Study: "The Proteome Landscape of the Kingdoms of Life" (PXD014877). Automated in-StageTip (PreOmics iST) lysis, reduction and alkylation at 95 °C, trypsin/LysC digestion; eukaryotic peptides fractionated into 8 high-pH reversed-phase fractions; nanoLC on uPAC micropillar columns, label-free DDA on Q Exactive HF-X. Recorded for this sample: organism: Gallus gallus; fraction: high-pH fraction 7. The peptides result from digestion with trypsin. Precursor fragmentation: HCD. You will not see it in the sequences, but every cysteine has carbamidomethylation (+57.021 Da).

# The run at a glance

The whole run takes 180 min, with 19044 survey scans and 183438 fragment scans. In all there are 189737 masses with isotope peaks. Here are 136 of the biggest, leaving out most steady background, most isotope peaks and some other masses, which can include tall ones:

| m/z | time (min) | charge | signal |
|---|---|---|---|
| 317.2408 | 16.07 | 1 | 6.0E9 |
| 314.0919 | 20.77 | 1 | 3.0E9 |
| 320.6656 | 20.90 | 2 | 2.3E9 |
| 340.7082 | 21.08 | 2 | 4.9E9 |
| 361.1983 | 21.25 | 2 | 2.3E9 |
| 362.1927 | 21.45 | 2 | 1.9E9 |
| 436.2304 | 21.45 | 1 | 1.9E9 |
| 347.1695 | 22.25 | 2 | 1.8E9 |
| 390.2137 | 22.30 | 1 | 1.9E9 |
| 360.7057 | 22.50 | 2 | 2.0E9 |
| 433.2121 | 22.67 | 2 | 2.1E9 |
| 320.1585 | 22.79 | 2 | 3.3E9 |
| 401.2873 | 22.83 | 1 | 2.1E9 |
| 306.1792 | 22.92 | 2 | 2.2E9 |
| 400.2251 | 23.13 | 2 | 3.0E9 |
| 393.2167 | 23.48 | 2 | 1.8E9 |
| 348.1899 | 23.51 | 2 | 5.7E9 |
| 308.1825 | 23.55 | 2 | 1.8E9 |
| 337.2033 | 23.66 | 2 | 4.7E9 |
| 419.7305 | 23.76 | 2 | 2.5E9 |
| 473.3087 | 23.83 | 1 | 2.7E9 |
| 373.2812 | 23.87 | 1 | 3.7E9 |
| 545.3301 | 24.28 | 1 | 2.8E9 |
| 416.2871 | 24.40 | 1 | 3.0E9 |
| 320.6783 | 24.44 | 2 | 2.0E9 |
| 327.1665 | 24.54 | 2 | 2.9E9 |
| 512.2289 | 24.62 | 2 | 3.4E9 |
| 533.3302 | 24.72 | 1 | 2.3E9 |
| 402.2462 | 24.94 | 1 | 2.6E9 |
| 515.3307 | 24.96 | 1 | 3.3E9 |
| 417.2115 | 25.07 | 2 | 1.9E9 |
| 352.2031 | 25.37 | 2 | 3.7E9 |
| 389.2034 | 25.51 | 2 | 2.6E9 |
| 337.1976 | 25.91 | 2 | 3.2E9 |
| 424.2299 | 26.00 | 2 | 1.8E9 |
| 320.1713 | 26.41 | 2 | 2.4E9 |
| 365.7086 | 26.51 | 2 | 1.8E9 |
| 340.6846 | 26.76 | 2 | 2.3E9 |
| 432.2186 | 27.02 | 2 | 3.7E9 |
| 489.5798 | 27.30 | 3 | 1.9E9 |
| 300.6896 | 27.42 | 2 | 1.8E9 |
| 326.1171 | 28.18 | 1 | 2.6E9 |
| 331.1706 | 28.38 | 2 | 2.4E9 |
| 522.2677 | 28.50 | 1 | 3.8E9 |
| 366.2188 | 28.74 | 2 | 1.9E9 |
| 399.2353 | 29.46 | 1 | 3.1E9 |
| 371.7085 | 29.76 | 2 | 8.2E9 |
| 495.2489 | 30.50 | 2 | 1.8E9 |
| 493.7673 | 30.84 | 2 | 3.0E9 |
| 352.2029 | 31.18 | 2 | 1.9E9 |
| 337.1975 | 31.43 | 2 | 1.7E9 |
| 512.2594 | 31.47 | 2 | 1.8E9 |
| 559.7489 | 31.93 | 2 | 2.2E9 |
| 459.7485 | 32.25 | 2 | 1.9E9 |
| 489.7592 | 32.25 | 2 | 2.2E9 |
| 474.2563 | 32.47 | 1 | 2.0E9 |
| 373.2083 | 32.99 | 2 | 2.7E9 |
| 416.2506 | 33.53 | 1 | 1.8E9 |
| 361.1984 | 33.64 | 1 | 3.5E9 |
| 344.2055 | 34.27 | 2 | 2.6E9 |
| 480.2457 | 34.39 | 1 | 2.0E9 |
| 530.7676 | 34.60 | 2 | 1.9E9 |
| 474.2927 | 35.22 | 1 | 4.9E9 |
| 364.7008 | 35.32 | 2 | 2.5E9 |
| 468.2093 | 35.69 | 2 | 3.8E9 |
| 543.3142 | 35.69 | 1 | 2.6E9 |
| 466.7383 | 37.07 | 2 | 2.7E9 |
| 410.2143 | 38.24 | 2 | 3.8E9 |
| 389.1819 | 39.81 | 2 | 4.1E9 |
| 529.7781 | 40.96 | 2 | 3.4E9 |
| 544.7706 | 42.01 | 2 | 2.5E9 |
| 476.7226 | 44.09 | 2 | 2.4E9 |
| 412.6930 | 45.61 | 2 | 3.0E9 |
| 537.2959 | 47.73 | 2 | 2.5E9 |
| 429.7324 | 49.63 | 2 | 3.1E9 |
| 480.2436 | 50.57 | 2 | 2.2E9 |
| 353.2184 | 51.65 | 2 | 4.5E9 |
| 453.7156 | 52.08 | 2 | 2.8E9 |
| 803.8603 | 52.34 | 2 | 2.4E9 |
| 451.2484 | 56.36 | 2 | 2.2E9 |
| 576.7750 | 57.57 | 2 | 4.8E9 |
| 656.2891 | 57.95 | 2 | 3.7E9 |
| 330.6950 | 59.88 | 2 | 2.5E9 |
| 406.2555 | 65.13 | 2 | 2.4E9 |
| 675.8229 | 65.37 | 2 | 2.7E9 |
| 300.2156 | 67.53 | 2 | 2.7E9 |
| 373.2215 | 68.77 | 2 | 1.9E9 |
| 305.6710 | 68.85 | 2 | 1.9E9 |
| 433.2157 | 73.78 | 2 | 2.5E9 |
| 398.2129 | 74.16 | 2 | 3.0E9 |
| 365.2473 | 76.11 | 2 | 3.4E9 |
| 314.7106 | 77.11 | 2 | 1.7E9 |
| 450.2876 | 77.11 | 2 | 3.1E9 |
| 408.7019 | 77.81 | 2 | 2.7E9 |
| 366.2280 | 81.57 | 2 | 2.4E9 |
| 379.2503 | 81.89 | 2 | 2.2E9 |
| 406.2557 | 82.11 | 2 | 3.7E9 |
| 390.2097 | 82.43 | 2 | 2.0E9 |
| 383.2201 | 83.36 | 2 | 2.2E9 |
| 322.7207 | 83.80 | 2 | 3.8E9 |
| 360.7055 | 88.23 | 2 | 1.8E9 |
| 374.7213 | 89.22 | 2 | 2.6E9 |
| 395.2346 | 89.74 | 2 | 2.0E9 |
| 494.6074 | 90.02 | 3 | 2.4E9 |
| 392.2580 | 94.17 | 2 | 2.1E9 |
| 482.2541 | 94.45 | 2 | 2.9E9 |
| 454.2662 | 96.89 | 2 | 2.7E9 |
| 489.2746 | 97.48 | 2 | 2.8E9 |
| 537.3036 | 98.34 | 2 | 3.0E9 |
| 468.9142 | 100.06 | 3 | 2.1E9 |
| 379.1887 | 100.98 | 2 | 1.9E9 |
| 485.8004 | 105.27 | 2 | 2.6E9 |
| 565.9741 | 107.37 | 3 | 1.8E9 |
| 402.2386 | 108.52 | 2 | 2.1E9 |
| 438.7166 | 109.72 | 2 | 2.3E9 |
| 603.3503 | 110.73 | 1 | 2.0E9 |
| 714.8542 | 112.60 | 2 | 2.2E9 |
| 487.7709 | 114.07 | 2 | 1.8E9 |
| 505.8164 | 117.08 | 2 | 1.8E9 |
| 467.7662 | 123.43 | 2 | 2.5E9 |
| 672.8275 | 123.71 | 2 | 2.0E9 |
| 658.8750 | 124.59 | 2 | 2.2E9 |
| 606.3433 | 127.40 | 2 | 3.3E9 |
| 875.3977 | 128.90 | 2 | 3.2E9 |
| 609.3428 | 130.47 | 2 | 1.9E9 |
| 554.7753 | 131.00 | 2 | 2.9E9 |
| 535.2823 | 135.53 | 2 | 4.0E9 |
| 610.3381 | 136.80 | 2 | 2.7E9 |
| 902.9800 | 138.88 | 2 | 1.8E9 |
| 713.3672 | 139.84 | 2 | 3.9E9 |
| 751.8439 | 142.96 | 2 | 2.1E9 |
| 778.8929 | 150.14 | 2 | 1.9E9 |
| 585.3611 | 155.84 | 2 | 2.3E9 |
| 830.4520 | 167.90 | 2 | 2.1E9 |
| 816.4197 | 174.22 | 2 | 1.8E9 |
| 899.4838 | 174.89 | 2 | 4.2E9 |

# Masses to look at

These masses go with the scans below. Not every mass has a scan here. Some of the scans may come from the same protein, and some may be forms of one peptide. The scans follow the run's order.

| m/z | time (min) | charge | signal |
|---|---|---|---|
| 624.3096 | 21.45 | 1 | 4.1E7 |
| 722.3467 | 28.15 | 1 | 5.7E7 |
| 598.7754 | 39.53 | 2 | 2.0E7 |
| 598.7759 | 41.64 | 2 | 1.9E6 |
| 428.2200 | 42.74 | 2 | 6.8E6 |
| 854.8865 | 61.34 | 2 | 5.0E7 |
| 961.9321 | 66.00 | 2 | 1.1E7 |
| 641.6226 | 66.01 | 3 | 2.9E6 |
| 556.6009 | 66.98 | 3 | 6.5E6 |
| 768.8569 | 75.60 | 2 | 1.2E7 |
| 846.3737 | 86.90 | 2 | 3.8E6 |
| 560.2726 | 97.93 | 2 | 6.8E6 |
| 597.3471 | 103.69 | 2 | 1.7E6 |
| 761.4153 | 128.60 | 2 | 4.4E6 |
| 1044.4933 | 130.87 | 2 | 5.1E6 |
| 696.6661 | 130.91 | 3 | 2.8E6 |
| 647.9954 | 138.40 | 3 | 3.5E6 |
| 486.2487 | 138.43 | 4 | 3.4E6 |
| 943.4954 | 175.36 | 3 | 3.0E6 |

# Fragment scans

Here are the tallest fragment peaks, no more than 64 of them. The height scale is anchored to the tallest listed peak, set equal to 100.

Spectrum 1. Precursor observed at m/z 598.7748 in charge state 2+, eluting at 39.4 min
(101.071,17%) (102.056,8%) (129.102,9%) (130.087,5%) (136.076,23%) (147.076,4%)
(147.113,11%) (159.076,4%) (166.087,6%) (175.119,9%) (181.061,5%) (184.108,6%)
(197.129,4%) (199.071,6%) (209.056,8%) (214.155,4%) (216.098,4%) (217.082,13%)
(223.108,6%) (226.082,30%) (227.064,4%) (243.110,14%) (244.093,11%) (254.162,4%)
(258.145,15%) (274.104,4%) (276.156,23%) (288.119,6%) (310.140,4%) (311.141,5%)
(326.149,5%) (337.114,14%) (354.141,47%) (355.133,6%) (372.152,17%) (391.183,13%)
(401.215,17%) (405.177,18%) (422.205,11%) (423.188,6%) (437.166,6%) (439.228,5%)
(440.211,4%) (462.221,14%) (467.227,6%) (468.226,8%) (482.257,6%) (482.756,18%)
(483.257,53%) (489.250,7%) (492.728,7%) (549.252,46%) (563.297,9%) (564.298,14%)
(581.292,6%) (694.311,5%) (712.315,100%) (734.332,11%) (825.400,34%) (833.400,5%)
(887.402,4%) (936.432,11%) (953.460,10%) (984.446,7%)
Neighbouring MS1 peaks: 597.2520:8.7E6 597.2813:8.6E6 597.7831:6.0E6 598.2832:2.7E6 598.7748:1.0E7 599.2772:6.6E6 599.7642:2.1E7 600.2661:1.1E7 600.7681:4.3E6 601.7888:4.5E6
Peaks accounted for: y1 (147.11), y2 (276.16), y3 (391.18), y4 (462.22), y5 (549.25), y6 (712.32), y7 (825.40), y8 (953.46), b2 (244.09), b3 (372.15), y1-H2O (129.10), y1-NH3 (130.09), y2-H2O (258.15), y6-H2O (694.31), y8-NH3 (936.43), y8-H2O(2+) (468.23), b2-H2O (226.08), b2-NH3 (227.06), b3-H2O (354.14), b4-H2O (467.23), a1 (102.06), a2 (216.10), internal SA (159.08), internal NQ (243.11), internal SAD (274.10), internal YSAD (437.17), immonium Q (101.07), immonium Y (136.08)
Best candidate: ENQIYSADEK (fairly confident, 90%); else ENQLYSADEK (doubtful, 5%)
Source protein: NF-kappa-B-activating protein (NKAP, Q8N5F7, Homo sapiens) (or a close relative)

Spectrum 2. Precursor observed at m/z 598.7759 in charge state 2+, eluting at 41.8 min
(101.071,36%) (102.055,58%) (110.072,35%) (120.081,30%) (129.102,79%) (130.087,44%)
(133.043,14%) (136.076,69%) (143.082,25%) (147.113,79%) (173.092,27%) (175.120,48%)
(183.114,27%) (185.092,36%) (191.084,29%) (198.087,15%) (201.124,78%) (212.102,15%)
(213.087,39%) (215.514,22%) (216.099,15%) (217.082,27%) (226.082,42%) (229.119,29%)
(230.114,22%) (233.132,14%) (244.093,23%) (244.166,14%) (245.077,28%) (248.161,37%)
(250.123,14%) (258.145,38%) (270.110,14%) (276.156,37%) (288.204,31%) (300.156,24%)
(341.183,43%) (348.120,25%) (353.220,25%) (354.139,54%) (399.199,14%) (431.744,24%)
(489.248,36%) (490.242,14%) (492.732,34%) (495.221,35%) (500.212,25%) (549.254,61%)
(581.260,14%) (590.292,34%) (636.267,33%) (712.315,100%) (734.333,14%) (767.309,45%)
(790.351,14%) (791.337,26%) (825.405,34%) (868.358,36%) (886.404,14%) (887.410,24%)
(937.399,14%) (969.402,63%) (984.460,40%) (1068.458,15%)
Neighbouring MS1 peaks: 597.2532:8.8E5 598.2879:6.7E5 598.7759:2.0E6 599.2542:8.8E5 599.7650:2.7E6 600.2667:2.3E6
The same precursor as scan 1, but 2 min later. Shared peaks include that scan's b2, y1, y2, y5, y6 and y7.
Peaks accounted for: y1 (147.11), y2 (276.16), y5 (549.25), y6 (712.32), y7 (825.41), b2 (244.09), y1-H2O (129.10), y1-NH3 (130.09), y2-H2O (258.15), b2-H2O (226.08), b3-H2O (354.14), a1 (102.06), a2 (216.10), immonium Q (101.07), immonium Y (136.08)
Best candidate: ENQIYSADEK (fairly confident, 90%); else ENQLYSADEK (doubtful, 5%)
Source protein: NF-kappa-B-activating protein (NKAP, Q8N5F7, Homo sapiens) (or a close relative)

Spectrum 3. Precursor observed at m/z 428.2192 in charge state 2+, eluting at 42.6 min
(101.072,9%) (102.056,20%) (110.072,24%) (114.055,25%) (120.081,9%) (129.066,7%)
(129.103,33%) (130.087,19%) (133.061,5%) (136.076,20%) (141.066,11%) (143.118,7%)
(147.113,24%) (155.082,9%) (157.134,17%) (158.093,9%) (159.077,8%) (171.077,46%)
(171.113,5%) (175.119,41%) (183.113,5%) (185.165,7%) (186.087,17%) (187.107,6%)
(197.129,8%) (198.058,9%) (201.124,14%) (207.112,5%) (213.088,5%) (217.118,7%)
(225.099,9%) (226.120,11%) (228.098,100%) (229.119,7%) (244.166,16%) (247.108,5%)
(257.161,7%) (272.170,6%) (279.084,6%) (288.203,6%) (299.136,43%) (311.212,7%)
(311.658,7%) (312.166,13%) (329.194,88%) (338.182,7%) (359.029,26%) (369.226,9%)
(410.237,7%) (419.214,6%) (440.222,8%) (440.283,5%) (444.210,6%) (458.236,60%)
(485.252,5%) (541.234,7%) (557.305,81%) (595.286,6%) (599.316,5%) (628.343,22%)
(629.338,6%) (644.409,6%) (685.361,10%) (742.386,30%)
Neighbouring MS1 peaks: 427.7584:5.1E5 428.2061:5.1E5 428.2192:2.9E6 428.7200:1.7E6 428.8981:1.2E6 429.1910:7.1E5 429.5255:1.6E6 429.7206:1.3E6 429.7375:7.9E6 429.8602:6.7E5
Peaks accounted for: y1 (175.12), y3 (329.19), y4 (458.24), y5 (557.31), y6 (628.34), y7 (685.36), y8 (742.39), b1 (114.06), b2 (171.08), b3 (228.10), b4 (299.14), y1-NH3 (158.09), y3-NH3 (312.17), y4-H2O (440.22), precursor-H2O(2+) (419.21), internal GA-CO (101.07), internal GA (129.07), internal AV-CO (143.12), internal PG (155.08), internal AV (171.11), internal GGA (186.09), internal VE-CO (201.12), internal VE (229.12), immonium E (102.06)
Best candidate: [+42.0106]-AGGAVEPGR (confident, 99%)
Source protein: Transport and golgi organization 6 homolog (TMCO7, A0A8V0XW65)

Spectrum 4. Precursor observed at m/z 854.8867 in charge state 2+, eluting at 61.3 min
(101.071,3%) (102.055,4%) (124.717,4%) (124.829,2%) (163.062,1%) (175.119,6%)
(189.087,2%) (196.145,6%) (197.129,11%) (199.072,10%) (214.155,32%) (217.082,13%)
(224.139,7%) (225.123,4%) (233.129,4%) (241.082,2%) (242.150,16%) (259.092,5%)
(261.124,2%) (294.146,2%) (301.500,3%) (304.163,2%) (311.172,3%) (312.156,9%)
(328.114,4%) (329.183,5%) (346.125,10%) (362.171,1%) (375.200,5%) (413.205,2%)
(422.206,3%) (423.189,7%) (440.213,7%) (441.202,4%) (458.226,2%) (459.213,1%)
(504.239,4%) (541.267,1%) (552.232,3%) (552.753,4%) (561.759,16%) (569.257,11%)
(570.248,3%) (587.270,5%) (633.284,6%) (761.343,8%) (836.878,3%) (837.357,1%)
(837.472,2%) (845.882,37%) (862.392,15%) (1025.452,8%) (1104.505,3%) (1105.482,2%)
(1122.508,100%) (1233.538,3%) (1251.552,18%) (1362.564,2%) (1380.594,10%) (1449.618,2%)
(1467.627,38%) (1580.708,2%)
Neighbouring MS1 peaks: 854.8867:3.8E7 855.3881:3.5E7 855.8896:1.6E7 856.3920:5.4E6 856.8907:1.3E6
Peaks accounted for: y1 (175.12), y2 (304.16), y3 (375.20), y4 (504.24), y5 (633.28), y6 (761.34), y7 (862.39), y8 (1025.45), y9 (1122.51), y9(2+) (561.76), y10 (1251.55), y11 (1380.59), y12 (1467.63), y13 (1580.71), b2 (242.15), b3 (329.18), b4 (458.23), b5 (587.27), y7-NH3(2+) (423.19), y9-H2O (1104.51), y9-NH3 (1105.48), y9-H2O(2+) (552.75), y10-H2O (1233.54), y12-H2O (1449.62), b2-H2O (224.14), b2-NH3 (225.12), b3-H2O (311.17), b3-NH3 (312.16), b4-H2O (440.21), b4-NH3 (441.20), b5-H2O (569.26), a1 (101.07), a2 (214.16), precursor-H2O(2+) (845.88), internal SE-CO (189.09), internal SE-H2O (199.07), internal SE (217.08), internal PY-CO (233.13), internal EE-H2O (241.08), internal EE (259.09), internal PY (261.12), internal SEE-H2O (328.11), internal SEE (346.13), internal PYT (362.17), internal LSEE (459.21), immonium E (102.06)
Best candidate: QLSEEPYTQEEAER (confident, 99%)
Source protein: Zinc finger protein 593 (ZNF593, Q5ZIT0)

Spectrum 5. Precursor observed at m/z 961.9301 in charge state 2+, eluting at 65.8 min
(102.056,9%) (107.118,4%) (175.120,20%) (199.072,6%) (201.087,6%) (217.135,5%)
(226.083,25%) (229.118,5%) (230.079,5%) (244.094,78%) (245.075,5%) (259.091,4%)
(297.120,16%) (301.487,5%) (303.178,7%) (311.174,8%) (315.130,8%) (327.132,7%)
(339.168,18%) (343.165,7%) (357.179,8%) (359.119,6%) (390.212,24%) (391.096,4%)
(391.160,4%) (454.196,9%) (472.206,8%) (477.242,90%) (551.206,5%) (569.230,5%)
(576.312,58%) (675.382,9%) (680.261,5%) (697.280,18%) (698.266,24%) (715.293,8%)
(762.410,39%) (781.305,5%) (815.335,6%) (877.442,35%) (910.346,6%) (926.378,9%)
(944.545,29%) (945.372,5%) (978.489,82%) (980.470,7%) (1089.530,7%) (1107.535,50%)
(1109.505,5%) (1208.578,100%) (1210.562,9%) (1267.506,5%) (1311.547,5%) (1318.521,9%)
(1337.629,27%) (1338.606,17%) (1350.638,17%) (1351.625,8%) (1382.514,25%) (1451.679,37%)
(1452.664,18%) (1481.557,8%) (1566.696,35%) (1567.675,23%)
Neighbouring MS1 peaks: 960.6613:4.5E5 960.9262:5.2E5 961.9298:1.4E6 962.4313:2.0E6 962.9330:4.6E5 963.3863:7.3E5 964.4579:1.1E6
Peaks accounted for: y1 (175.12), y2 (303.18), y3 (390.21), y4 (477.24), y5 (576.31), y6 (675.38), y7 (762.41), y8 (877.44), y9 (978.49), y10 (1107.54), y11 (1208.58), y12 (1337.63), y13 (1451.68), y14 (1566.70), b2 (244.09), b3 (357.18), b4 (472.21), b6 (715.29), y10-H2O (1089.53), b2-H2O (226.08), b3-H2O (339.17), b4-H2O (454.20), b6-H2O (697.28), b6-NH3 (698.27), a1 (102.06), internal LD (229.12), internal DN (230.08), internal NLD (343.17), internal DNE (359.12)
Best candidate: ENLDNETETDSVVSSQR (confident, 99%)
Source protein: Dishevelled segment polarity protein 2 (DVL2, A0A8V0Z2Y5)

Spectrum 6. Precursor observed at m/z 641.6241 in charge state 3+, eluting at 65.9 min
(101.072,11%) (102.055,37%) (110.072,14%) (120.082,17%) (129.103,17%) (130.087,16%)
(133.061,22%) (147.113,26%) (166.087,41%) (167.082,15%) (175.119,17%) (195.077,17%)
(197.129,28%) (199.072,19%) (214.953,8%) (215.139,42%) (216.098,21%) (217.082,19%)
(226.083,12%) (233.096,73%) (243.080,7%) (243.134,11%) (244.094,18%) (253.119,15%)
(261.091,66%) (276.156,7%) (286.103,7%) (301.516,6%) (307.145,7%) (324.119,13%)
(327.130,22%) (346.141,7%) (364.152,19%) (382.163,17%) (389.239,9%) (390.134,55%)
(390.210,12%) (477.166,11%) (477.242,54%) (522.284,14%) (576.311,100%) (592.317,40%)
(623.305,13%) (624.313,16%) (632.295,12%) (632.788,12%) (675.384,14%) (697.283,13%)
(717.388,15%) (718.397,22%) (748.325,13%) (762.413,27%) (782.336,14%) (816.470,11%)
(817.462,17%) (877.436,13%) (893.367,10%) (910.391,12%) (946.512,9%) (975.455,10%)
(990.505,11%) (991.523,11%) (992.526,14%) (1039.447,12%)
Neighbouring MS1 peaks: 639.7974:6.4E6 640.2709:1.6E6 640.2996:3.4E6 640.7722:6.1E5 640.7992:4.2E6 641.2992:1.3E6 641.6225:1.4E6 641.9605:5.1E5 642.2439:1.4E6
The same neutral mass as scan 5, at another charge and at about the same time. The peaks in common include scan 5's b2, y1, y3, y4, y5, y6, y7 and y8.
Peaks accounted for: y1 (175.12), y3 (390.21), y4 (477.24), y5 (576.31), y6 (675.38), y7 (762.41), y8 (877.44), b2 (244.09), b2-H2O (226.08), b6-H2O (697.28), a1 (102.06), a2 (216.10), immonium Q (101.07)
Best candidate: ENLDNETETDSVVSSQR (confident, 99%)
Source protein: Dishevelled segment polarity protein 2 (DVL2, A0A8V0Z2Y5)

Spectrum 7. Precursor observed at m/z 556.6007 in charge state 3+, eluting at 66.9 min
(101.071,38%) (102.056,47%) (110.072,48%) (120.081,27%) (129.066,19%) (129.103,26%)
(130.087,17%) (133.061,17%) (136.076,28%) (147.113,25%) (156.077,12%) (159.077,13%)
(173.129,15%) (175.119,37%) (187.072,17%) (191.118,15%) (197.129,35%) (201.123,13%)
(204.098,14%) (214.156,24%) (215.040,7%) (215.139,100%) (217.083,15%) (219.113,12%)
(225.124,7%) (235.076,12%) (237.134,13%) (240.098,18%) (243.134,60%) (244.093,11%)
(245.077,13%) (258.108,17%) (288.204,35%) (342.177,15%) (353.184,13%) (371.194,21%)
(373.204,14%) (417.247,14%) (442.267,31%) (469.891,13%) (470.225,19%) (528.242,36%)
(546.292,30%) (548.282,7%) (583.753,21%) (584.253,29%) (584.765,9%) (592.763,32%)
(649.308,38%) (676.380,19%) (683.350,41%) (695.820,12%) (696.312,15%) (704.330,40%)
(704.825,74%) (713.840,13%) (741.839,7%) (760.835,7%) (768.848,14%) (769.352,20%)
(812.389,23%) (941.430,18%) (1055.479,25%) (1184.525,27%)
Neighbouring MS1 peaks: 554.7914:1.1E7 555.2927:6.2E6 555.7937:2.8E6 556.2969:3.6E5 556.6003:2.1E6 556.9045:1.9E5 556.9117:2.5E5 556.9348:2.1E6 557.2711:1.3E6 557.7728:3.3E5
Peaks accounted for: y1 (175.12), y2 (288.20), y3 (417.25), y4 (546.29), y5 (683.35), y5(2+) (342.18), y6 (812.39), y7 (941.43), y8 (1055.48), y8(2+) (528.24), y9 (1184.53), y9(2+) (592.76), y10(2+) (649.31), b2 (243.13), b3 (371.19), y9-H2O(2+) (583.75), y9-NH3(2+) (584.25), y11-H2O(2+) (704.33), y11-NH3(2+) (704.83), y12-H2O(2+) (768.85), y12-NH3(2+) (769.35), b2-H2O (225.12), b3-H2O (353.18), a2 (215.14), internal EQ-H2O (240.10), internal EN (244.09), internal EQ (258.11), immonium Q (101.07), immonium E (102.06), immonium H (110.07)
Best candidate: LEQLENEEHEELR (confident, 99%)
Source protein: Transcription factor ETV6 (ETV7, A0A8V0ZTR6)

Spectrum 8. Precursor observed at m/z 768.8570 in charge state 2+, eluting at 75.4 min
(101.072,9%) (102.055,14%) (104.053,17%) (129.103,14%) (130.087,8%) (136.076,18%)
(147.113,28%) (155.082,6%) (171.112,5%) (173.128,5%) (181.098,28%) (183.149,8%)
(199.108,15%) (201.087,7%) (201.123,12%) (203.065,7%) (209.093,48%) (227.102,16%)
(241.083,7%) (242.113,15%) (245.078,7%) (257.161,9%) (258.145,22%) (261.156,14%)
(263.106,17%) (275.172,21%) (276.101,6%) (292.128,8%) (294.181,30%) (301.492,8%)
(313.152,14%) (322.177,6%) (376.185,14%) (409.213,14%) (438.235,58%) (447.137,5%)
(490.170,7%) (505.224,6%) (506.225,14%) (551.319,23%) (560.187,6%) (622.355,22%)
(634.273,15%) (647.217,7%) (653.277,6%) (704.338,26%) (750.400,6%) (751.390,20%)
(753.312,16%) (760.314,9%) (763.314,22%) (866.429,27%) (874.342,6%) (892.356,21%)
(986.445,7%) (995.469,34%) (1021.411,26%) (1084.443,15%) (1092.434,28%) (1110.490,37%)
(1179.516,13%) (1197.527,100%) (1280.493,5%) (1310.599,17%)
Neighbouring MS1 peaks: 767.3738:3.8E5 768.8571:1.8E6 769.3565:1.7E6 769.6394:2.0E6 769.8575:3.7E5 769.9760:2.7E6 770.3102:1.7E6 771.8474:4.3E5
Peaks accounted for: y1 (147.11), y2 (275.17), y3 (438.24), y4 (551.32), y5 (622.36), y6 (751.39), y7 (866.43), y8 (995.47), y9 (1110.49), y10 (1197.53), y11 (1310.60), y12(2+) (704.34), b2 (227.10), y1-H2O (129.10), y1-NH3 (130.09), y2-H2O (257.16), y2-NH3 (258.15), y10-H2O (1179.52), b2-H2O (209.09), b3-H2O (322.18), b4-H2O (409.21), b6-H2O (653.28), a1 (102.06), a2 (199.11), internal IS-CO (173.13), internal EA (201.09), internal IS (201.12), internal SD (203.07), internal DE (245.08), internal YQ (292.13), internal SDED (447.14), immonium Q (101.07), immonium Y (136.08)
Best candidate: EPISDEDEALYQK (confident, 99%)
Source protein: Transport and golgi organization 6 homolog (TMCO7, A0A8V0XW65)

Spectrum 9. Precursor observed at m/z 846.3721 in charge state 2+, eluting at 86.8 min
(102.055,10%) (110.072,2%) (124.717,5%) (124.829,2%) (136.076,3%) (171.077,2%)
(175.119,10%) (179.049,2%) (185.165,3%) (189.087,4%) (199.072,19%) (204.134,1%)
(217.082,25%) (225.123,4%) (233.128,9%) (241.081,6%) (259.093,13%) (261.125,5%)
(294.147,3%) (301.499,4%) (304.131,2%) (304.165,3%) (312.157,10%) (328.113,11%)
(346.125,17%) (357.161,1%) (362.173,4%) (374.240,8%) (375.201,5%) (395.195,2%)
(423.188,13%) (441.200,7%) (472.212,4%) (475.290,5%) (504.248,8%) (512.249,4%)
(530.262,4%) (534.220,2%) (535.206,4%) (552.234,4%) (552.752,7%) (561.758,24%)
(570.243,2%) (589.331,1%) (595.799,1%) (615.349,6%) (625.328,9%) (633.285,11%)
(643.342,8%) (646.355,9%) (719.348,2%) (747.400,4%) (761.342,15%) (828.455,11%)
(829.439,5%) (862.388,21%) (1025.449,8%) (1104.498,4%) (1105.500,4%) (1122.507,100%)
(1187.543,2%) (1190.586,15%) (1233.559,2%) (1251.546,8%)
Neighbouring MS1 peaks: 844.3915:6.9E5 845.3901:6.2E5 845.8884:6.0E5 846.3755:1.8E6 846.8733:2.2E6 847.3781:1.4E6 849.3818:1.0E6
Against scan 4, this peptide measures about 17.03 Da lighter. Shared peaks include that scan's y4, y5, y6, y7, y8, y9, y9(2+) and y10. Moved by the same mass: scan 4's b2 to 225.12, b3 to 312.16, b4 to 441.20, b5 to 570.24.
Peaks accounted for: y1 (175.12), y2 (304.17), y3 (375.20), y4 (504.25), y5 (633.29), y6 (761.34), y7 (862.39), y8 (1025.45), y9 (1122.51), y9(2+) (561.76), y10 (1251.55), b2 (225.12), b3 (312.16), b4 (441.20), b5 (570.24), y9-H2O (1104.50), y9-NH3 (1105.50), y9-H2O(2+) (552.75), y10-H2O (1233.56), b3-H2O (294.15), b4-H2O (423.19), b5-H2O (552.23), internal SE-CO (189.09), internal SE-H2O (199.07), internal SE (217.08), internal PY-CO (233.13), internal EE-H2O (241.08), internal EE (259.09), internal PY (261.13), internal SEE-H2O (328.11), internal SEE (346.13), internal PYT (362.17), immonium E (102.06), immonium Y (136.08)
Best candidate: [-17.0265]-QLSEEPYTQEEAER (confident, 99%)
Source protein: Zinc finger protein 593 (ZNF593, Q5ZIT0)

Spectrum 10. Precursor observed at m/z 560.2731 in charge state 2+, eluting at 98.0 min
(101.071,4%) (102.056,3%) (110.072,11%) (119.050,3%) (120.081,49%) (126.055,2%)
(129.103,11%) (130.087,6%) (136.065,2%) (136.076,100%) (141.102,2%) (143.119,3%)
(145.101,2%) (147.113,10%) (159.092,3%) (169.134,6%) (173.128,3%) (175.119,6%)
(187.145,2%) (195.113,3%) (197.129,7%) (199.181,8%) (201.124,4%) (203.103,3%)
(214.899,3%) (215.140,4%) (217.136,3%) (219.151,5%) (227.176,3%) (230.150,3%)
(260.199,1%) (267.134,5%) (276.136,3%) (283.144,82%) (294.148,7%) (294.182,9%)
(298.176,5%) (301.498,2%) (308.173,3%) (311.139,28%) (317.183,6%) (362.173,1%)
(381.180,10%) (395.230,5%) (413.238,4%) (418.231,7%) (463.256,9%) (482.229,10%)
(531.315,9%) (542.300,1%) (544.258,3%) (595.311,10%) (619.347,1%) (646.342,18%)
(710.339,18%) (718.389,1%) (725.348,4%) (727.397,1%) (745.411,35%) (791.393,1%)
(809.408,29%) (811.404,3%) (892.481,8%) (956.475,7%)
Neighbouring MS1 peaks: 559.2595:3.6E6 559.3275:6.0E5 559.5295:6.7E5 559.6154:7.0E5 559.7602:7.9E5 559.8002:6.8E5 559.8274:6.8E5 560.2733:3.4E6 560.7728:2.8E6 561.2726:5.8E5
Peaks accounted for: y1 (147.11), y2 (294.15), y3 (381.18), y4 (482.23), y5 (595.31), y6 (710.34), y7 (809.41), y8 (956.48), b2 (311.14), y1-H2O (129.10), y1-NH3 (130.09), y2-CH4SO (230.15), y2-H2O (276.14), y3-CH4SO (317.18), y4-CH4SO (418.23), y5-CH4SO (531.32), y6-CH4SO (646.34), y7-CH4SO (745.41), y7-H2O (791.39), y8-CH4SO (892.48), a2 (283.14), internal LT-CO (187.15), internal LT-H2O (197.13), internal LT (215.14), internal FVD (362.17), immonium F (120.08), immonium Y (136.08)
Best candidate: YFVDLTSM[+15.9949]K (confident, 99%)
Source protein: Zinc finger protein 593 (ZNF593, Q5ZIT0)

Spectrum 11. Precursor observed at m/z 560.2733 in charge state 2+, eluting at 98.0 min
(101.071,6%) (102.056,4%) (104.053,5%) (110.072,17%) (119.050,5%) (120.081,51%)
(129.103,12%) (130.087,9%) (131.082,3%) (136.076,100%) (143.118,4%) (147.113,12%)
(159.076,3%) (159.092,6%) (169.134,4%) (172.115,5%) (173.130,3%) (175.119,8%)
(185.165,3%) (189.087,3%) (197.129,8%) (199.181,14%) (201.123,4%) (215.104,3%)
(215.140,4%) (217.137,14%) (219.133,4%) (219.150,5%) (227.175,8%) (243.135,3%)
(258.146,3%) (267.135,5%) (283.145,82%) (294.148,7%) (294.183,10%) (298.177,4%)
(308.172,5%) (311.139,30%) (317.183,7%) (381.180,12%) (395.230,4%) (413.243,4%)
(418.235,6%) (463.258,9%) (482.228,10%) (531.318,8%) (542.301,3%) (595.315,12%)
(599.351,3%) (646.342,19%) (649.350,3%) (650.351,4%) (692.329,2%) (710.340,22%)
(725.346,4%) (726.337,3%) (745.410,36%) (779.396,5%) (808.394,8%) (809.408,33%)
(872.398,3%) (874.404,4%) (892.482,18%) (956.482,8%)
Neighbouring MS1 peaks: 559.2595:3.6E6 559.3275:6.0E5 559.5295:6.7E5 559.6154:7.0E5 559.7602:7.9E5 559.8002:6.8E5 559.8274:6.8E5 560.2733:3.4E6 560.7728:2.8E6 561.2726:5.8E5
The same precursor as scan 10 and at about the same time. Shared peaks include that scan's y1, y2, y3, y4, y5, y6, y7 and y8.
Peaks accounted for: y1 (147.11), y2 (294.15), y3 (381.18), y4 (482.23), y5 (595.32), y6 (710.34), y7 (809.41), y8 (956.48), b2 (311.14), y1-H2O (129.10), y1-NH3 (130.09), y3-CH4SO (317.18), y5-CH4SO (531.32), y6-CH4SO (646.34), y6-H2O (692.33), y7-CH4SO (745.41), y8-CH4SO (892.48), b7-H2O (808.39), a2 (283.15), internal TS (189.09), internal LT-H2O (197.13), internal VD (215.10), internal LT (215.14), immonium M (104.05), immonium F (120.08), immonium Y (136.08)
Best candidate: YFVDLTSM[+15.9949]K (confident, 99%)
Source protein: Zinc finger protein 593 (ZNF593, Q5ZIT0)

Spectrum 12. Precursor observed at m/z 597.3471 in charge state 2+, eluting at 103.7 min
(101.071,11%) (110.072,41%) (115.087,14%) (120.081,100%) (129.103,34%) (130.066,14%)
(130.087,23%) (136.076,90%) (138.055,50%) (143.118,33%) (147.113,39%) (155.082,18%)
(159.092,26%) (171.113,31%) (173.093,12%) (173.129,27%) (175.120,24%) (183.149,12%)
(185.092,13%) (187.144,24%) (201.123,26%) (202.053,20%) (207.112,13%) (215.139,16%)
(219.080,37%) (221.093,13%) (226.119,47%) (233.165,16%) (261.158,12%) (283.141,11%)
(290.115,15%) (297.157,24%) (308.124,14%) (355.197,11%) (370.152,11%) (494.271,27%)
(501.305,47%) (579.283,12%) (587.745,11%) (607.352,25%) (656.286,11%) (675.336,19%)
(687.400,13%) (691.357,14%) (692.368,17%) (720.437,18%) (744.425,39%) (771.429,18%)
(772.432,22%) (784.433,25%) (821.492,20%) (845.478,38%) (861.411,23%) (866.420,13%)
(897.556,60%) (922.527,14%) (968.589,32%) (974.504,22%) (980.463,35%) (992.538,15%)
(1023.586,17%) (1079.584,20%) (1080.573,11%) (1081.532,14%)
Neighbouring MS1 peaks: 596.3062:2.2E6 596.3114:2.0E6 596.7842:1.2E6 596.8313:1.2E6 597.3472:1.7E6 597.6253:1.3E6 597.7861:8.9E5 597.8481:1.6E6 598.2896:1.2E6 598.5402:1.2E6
Peaks accounted for: y1 (147.11), y4 (494.27), y5 (607.35), y6 (720.44), y7 (821.49), y8 (922.53), y9 (1023.59), b2 (171.11), y1-H2O (129.10), y1-NH3 (130.09), b4-H2O (355.20), a2 (143.12)
Best candidate: VATTTLLTM[+15.9949]VK (confident, 99%)
Source protein: Transport and golgi organization 6 homolog (TMCO7, A0A8V0XW65)

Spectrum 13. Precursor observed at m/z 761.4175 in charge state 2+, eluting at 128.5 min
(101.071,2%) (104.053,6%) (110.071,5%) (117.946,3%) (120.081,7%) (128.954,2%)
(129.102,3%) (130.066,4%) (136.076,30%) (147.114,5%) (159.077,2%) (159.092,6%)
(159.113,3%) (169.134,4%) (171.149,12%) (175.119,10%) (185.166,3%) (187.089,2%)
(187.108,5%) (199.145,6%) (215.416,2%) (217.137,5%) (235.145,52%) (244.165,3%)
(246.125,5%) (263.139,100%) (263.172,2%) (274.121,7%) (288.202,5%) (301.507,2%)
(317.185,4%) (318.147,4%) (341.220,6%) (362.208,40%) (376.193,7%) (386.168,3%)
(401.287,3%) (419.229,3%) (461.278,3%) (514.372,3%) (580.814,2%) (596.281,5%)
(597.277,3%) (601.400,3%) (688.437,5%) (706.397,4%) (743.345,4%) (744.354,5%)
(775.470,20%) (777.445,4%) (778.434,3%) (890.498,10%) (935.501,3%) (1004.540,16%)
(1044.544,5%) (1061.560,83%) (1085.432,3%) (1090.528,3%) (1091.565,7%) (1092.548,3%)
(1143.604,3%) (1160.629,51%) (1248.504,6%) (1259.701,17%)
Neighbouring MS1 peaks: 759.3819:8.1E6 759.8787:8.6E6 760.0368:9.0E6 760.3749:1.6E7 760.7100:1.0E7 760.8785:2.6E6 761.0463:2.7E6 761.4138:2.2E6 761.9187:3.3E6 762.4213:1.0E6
Peaks accounted for: y1 (175.12), y2 (288.20), y3 (401.29), y4 (514.37), y5 (601.40), y6 (688.44), y7 (775.47), y8 (890.50), y9 (1004.54), y10 (1061.56), y11 (1160.63), y11(2+) (580.81), y12 (1259.70), b2 (263.14), b3 (362.21), b4 (461.28), y11-NH3 (1143.60), a2 (235.15), internal VV-CO (171.15), internal VV (199.15), internal VGND (386.17), internal YVVG (419.23), immonium Y (136.08)
Best candidate: VYVVGNDSSSLLLR (confident, 99%)
Source protein: Transport and golgi organization 6 homolog (TMCO7, A0A8V0XW65)

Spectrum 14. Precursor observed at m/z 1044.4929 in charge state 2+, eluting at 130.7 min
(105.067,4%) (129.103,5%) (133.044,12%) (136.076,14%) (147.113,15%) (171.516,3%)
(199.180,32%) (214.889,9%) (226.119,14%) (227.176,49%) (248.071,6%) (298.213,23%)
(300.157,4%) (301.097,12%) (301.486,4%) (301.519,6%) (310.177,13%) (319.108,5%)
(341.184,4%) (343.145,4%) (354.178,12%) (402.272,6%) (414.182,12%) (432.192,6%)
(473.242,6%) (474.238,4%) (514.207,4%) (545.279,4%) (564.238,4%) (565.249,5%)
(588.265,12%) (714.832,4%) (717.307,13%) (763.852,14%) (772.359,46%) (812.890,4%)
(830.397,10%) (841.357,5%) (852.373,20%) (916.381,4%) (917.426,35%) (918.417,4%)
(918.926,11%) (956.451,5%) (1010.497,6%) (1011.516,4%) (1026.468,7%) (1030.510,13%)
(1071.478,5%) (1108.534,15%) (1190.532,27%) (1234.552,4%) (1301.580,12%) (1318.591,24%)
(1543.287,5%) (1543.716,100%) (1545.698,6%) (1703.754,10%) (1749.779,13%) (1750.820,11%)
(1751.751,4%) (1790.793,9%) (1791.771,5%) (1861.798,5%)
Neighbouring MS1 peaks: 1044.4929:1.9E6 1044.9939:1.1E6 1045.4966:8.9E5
Peaks accounted for: y1 (147.11), y2 (310.18), y3 (473.24), y4 (588.27), y5 (717.31), y6 (830.40), y7 (917.43), y8 (1030.51), y9 (1190.53), y10 (1318.59), y12 (1543.72), y12(2+) (772.36), y13 (1703.75), y13(2+) (852.37), y14 (1790.79), y15 (1861.80), b2 (227.18), b3 (298.21), b5 (545.28), y1-H2O (129.10), y10-NH3 (1301.58), y11-H2O(2+) (714.83), y12-NH3(2+) (763.85), a2 (199.18), internal PQ (226.12), internal SC (248.07), internal ASC-H2O (301.10), internal ASC (319.11), internal PQQ (354.18), internal LASC (432.19), internal CLSL (474.24), internal CPQQ (514.21), immonium C(cam) (133.04), immonium Y (136.08)
Best candidate: ILASCPQQCLSLEDYYK (confident, 99%)
Source protein: Transport and golgi organization 6 homolog (TMCO7, A0A8V0XW65)

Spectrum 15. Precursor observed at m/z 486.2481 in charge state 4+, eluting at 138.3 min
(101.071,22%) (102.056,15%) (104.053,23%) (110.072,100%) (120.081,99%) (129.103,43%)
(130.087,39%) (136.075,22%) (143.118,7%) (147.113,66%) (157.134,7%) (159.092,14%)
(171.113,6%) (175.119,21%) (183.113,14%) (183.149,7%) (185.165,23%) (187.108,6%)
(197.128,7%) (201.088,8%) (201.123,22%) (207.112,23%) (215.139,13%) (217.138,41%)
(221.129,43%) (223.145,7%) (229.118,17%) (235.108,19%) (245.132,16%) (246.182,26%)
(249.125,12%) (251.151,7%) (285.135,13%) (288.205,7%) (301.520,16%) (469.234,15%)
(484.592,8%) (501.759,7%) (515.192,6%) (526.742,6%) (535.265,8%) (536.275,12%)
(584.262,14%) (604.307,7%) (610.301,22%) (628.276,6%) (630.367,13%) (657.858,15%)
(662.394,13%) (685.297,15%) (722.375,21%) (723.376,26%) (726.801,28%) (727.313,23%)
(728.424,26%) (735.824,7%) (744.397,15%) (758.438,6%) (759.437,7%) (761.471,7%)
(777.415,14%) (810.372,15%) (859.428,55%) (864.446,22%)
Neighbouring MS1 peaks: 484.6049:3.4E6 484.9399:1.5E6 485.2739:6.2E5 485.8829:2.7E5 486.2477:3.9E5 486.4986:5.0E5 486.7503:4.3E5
Peaks accounted for: y1 (147.11), y2 (246.18), y6 (662.39), y7 (777.42), y8 (864.45), y12(2+) (657.86), y13(3+) (484.59), y16(3+) (610.30), b2 (229.12), b5 (628.28), y1-H2O (129.10), y1-NH3 (130.09), b7-H2O (810.37), a2 (201.12), internal DDFH (515.19), immonium M (104.05), immonium H (110.07), immonium F (120.08)
Best candidate: LDDFHLSIHSDMATIVK (confident, 99%)
Source protein: Dishevelled segment polarity protein 2 (DVL2, A0A8V0Z2Y5)

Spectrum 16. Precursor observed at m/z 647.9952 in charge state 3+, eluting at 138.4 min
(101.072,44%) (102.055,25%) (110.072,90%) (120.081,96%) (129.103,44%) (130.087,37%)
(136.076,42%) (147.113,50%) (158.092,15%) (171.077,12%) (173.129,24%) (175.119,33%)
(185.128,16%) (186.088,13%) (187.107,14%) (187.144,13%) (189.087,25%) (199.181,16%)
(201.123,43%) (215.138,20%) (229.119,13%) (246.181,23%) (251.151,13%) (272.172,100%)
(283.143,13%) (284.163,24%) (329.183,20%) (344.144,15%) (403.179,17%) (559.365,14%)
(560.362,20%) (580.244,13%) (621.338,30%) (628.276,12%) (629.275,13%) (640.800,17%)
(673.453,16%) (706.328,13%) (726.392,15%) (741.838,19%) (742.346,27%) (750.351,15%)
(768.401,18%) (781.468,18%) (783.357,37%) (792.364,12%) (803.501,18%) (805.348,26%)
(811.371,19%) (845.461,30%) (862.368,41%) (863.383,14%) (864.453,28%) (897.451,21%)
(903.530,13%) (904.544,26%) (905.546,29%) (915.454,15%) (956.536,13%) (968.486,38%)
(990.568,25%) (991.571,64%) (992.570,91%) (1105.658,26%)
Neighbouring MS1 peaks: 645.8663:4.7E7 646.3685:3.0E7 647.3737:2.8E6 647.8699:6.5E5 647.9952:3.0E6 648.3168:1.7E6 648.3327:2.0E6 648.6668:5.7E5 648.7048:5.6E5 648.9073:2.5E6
The same neutral mass as scan 15, in a different charge state and at about the same time. Recurring here: that scan's b2, b5, y1, y2 and y8.
Peaks accounted for: y1 (147.11), y2 (246.18), y8 (864.45), y13(2+) (726.39), b2 (229.12), b3 (344.14), b5 (628.28), b11(2+) (640.80), b12(2+) (706.33), b13(2+) (741.84), b14(2+) (792.36), y1-H2O (129.10), y1-NH3 (130.09), b14-H2O(2+) (783.36), a2 (201.12), immonium H (110.07), immonium F (120.08), b13(2+) 13C (742.35)
Best candidate: LDDFHLSIHSDMATIVK (confident, 99%)
Source protein: Dishevelled segment polarity protein 2 (DVL2, A0A8V0Z2Y5)

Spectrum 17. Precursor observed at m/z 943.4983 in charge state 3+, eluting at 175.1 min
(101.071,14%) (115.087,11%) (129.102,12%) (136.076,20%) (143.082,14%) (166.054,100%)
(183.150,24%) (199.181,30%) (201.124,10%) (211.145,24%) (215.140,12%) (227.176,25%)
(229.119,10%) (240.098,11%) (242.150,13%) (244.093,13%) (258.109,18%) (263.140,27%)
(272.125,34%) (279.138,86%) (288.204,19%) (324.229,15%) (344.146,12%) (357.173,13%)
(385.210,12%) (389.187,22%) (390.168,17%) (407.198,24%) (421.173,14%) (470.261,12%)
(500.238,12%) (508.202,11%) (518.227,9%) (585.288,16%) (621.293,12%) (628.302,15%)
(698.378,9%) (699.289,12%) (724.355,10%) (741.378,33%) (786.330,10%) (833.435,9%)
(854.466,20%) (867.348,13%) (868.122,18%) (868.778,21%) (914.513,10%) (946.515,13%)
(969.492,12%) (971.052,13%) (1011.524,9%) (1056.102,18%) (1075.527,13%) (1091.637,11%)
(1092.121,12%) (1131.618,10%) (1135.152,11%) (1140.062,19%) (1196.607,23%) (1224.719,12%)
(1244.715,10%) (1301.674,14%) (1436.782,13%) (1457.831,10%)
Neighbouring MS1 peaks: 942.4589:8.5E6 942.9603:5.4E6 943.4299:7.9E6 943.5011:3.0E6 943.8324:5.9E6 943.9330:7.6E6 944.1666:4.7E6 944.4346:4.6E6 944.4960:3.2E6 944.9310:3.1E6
Peaks accounted for: y2 (288.20), y11 (1224.72), y13 (1436.78), y19(2+) (1075.53), y20(2+) (1140.06), y21(2+) (1196.61), y23(2+) (1301.67), b2 (227.18), b3 (324.23), y7-H2O(2+) (385.21), a2 (199.18), immonium Q (101.07)
Best candidate: LLPLLEEVSCTHPDPVIQELAADLR (fairly confident, 90%)
Source protein: Transport and golgi organization 6 homolog (TMCO7, A0A8V0XW65)

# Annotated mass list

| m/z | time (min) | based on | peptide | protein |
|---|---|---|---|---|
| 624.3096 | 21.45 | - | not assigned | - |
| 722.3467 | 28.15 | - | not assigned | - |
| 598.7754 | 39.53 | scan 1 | ENQIYSADEK | NKAP (or a close relative) |
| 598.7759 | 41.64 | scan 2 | ENQIYSADEK | NKAP (or a close relative) |
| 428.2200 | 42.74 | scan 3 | [+42.0106]-AGGAVEPGR | TMCO7 |
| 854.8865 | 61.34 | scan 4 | QLSEEPYTQEEAER | ZNF593 |
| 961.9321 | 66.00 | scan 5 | ENLDNETETDSVVSSQR | DVL2 |
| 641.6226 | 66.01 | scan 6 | ENLDNETETDSVVSSQR | DVL2 |
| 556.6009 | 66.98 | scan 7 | LEQLENEEHEELR | ETV7 |
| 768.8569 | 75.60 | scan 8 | EPISDEDEALYQK | TMCO7 |
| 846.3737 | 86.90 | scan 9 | [-17.0265]-QLSEEPYTQEEAER | ZNF593 |
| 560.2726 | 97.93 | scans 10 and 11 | YFVDLTSM[+15.9949]K | ZNF593 |
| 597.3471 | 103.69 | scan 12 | VATTTLLTM[+15.9949]VK | TMCO7 |
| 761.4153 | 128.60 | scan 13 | VYVVGNDSSSLLLR | TMCO7 |
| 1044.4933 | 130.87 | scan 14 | ILASCPQQCLSLEDYYK | TMCO7 |
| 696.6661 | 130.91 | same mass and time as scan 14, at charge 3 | ILASCPQQCLSLEDYYK | TMCO7 |
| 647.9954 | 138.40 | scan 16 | LDDFHLSIHSDMATIVK | DVL2 |
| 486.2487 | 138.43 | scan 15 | LDDFHLSIHSDMATIVK | DVL2 |
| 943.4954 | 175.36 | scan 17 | LLPLLEEVSCTHPDPVIQELAADLR | TMCO7 |

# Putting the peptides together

- Scans 3, 8, 12, 13, 14 and 17: 6 peptides of Transport and golgi organization 6 homolog (TMCO7, A0A8V0XW65). These scans cover residues 2-10, 327-343, 367-377, 431-444, 524-536 and 686-710 of its 1060 residues.
- Scans 4, 9, 10 and 11: 2 peptides of Zinc finger protein 593 (ZNF593, Q5ZIT0). These scans cover residues 68-76 and 90-103 of its 133 residues.
- Scans 5, 6, 15 and 16: 2 peptides of Dishevelled segment polarity protein 2 (DVL2, A0A8V0Z2Y5). These scans cover residues 128-144 and 434-450 of its 744 residues.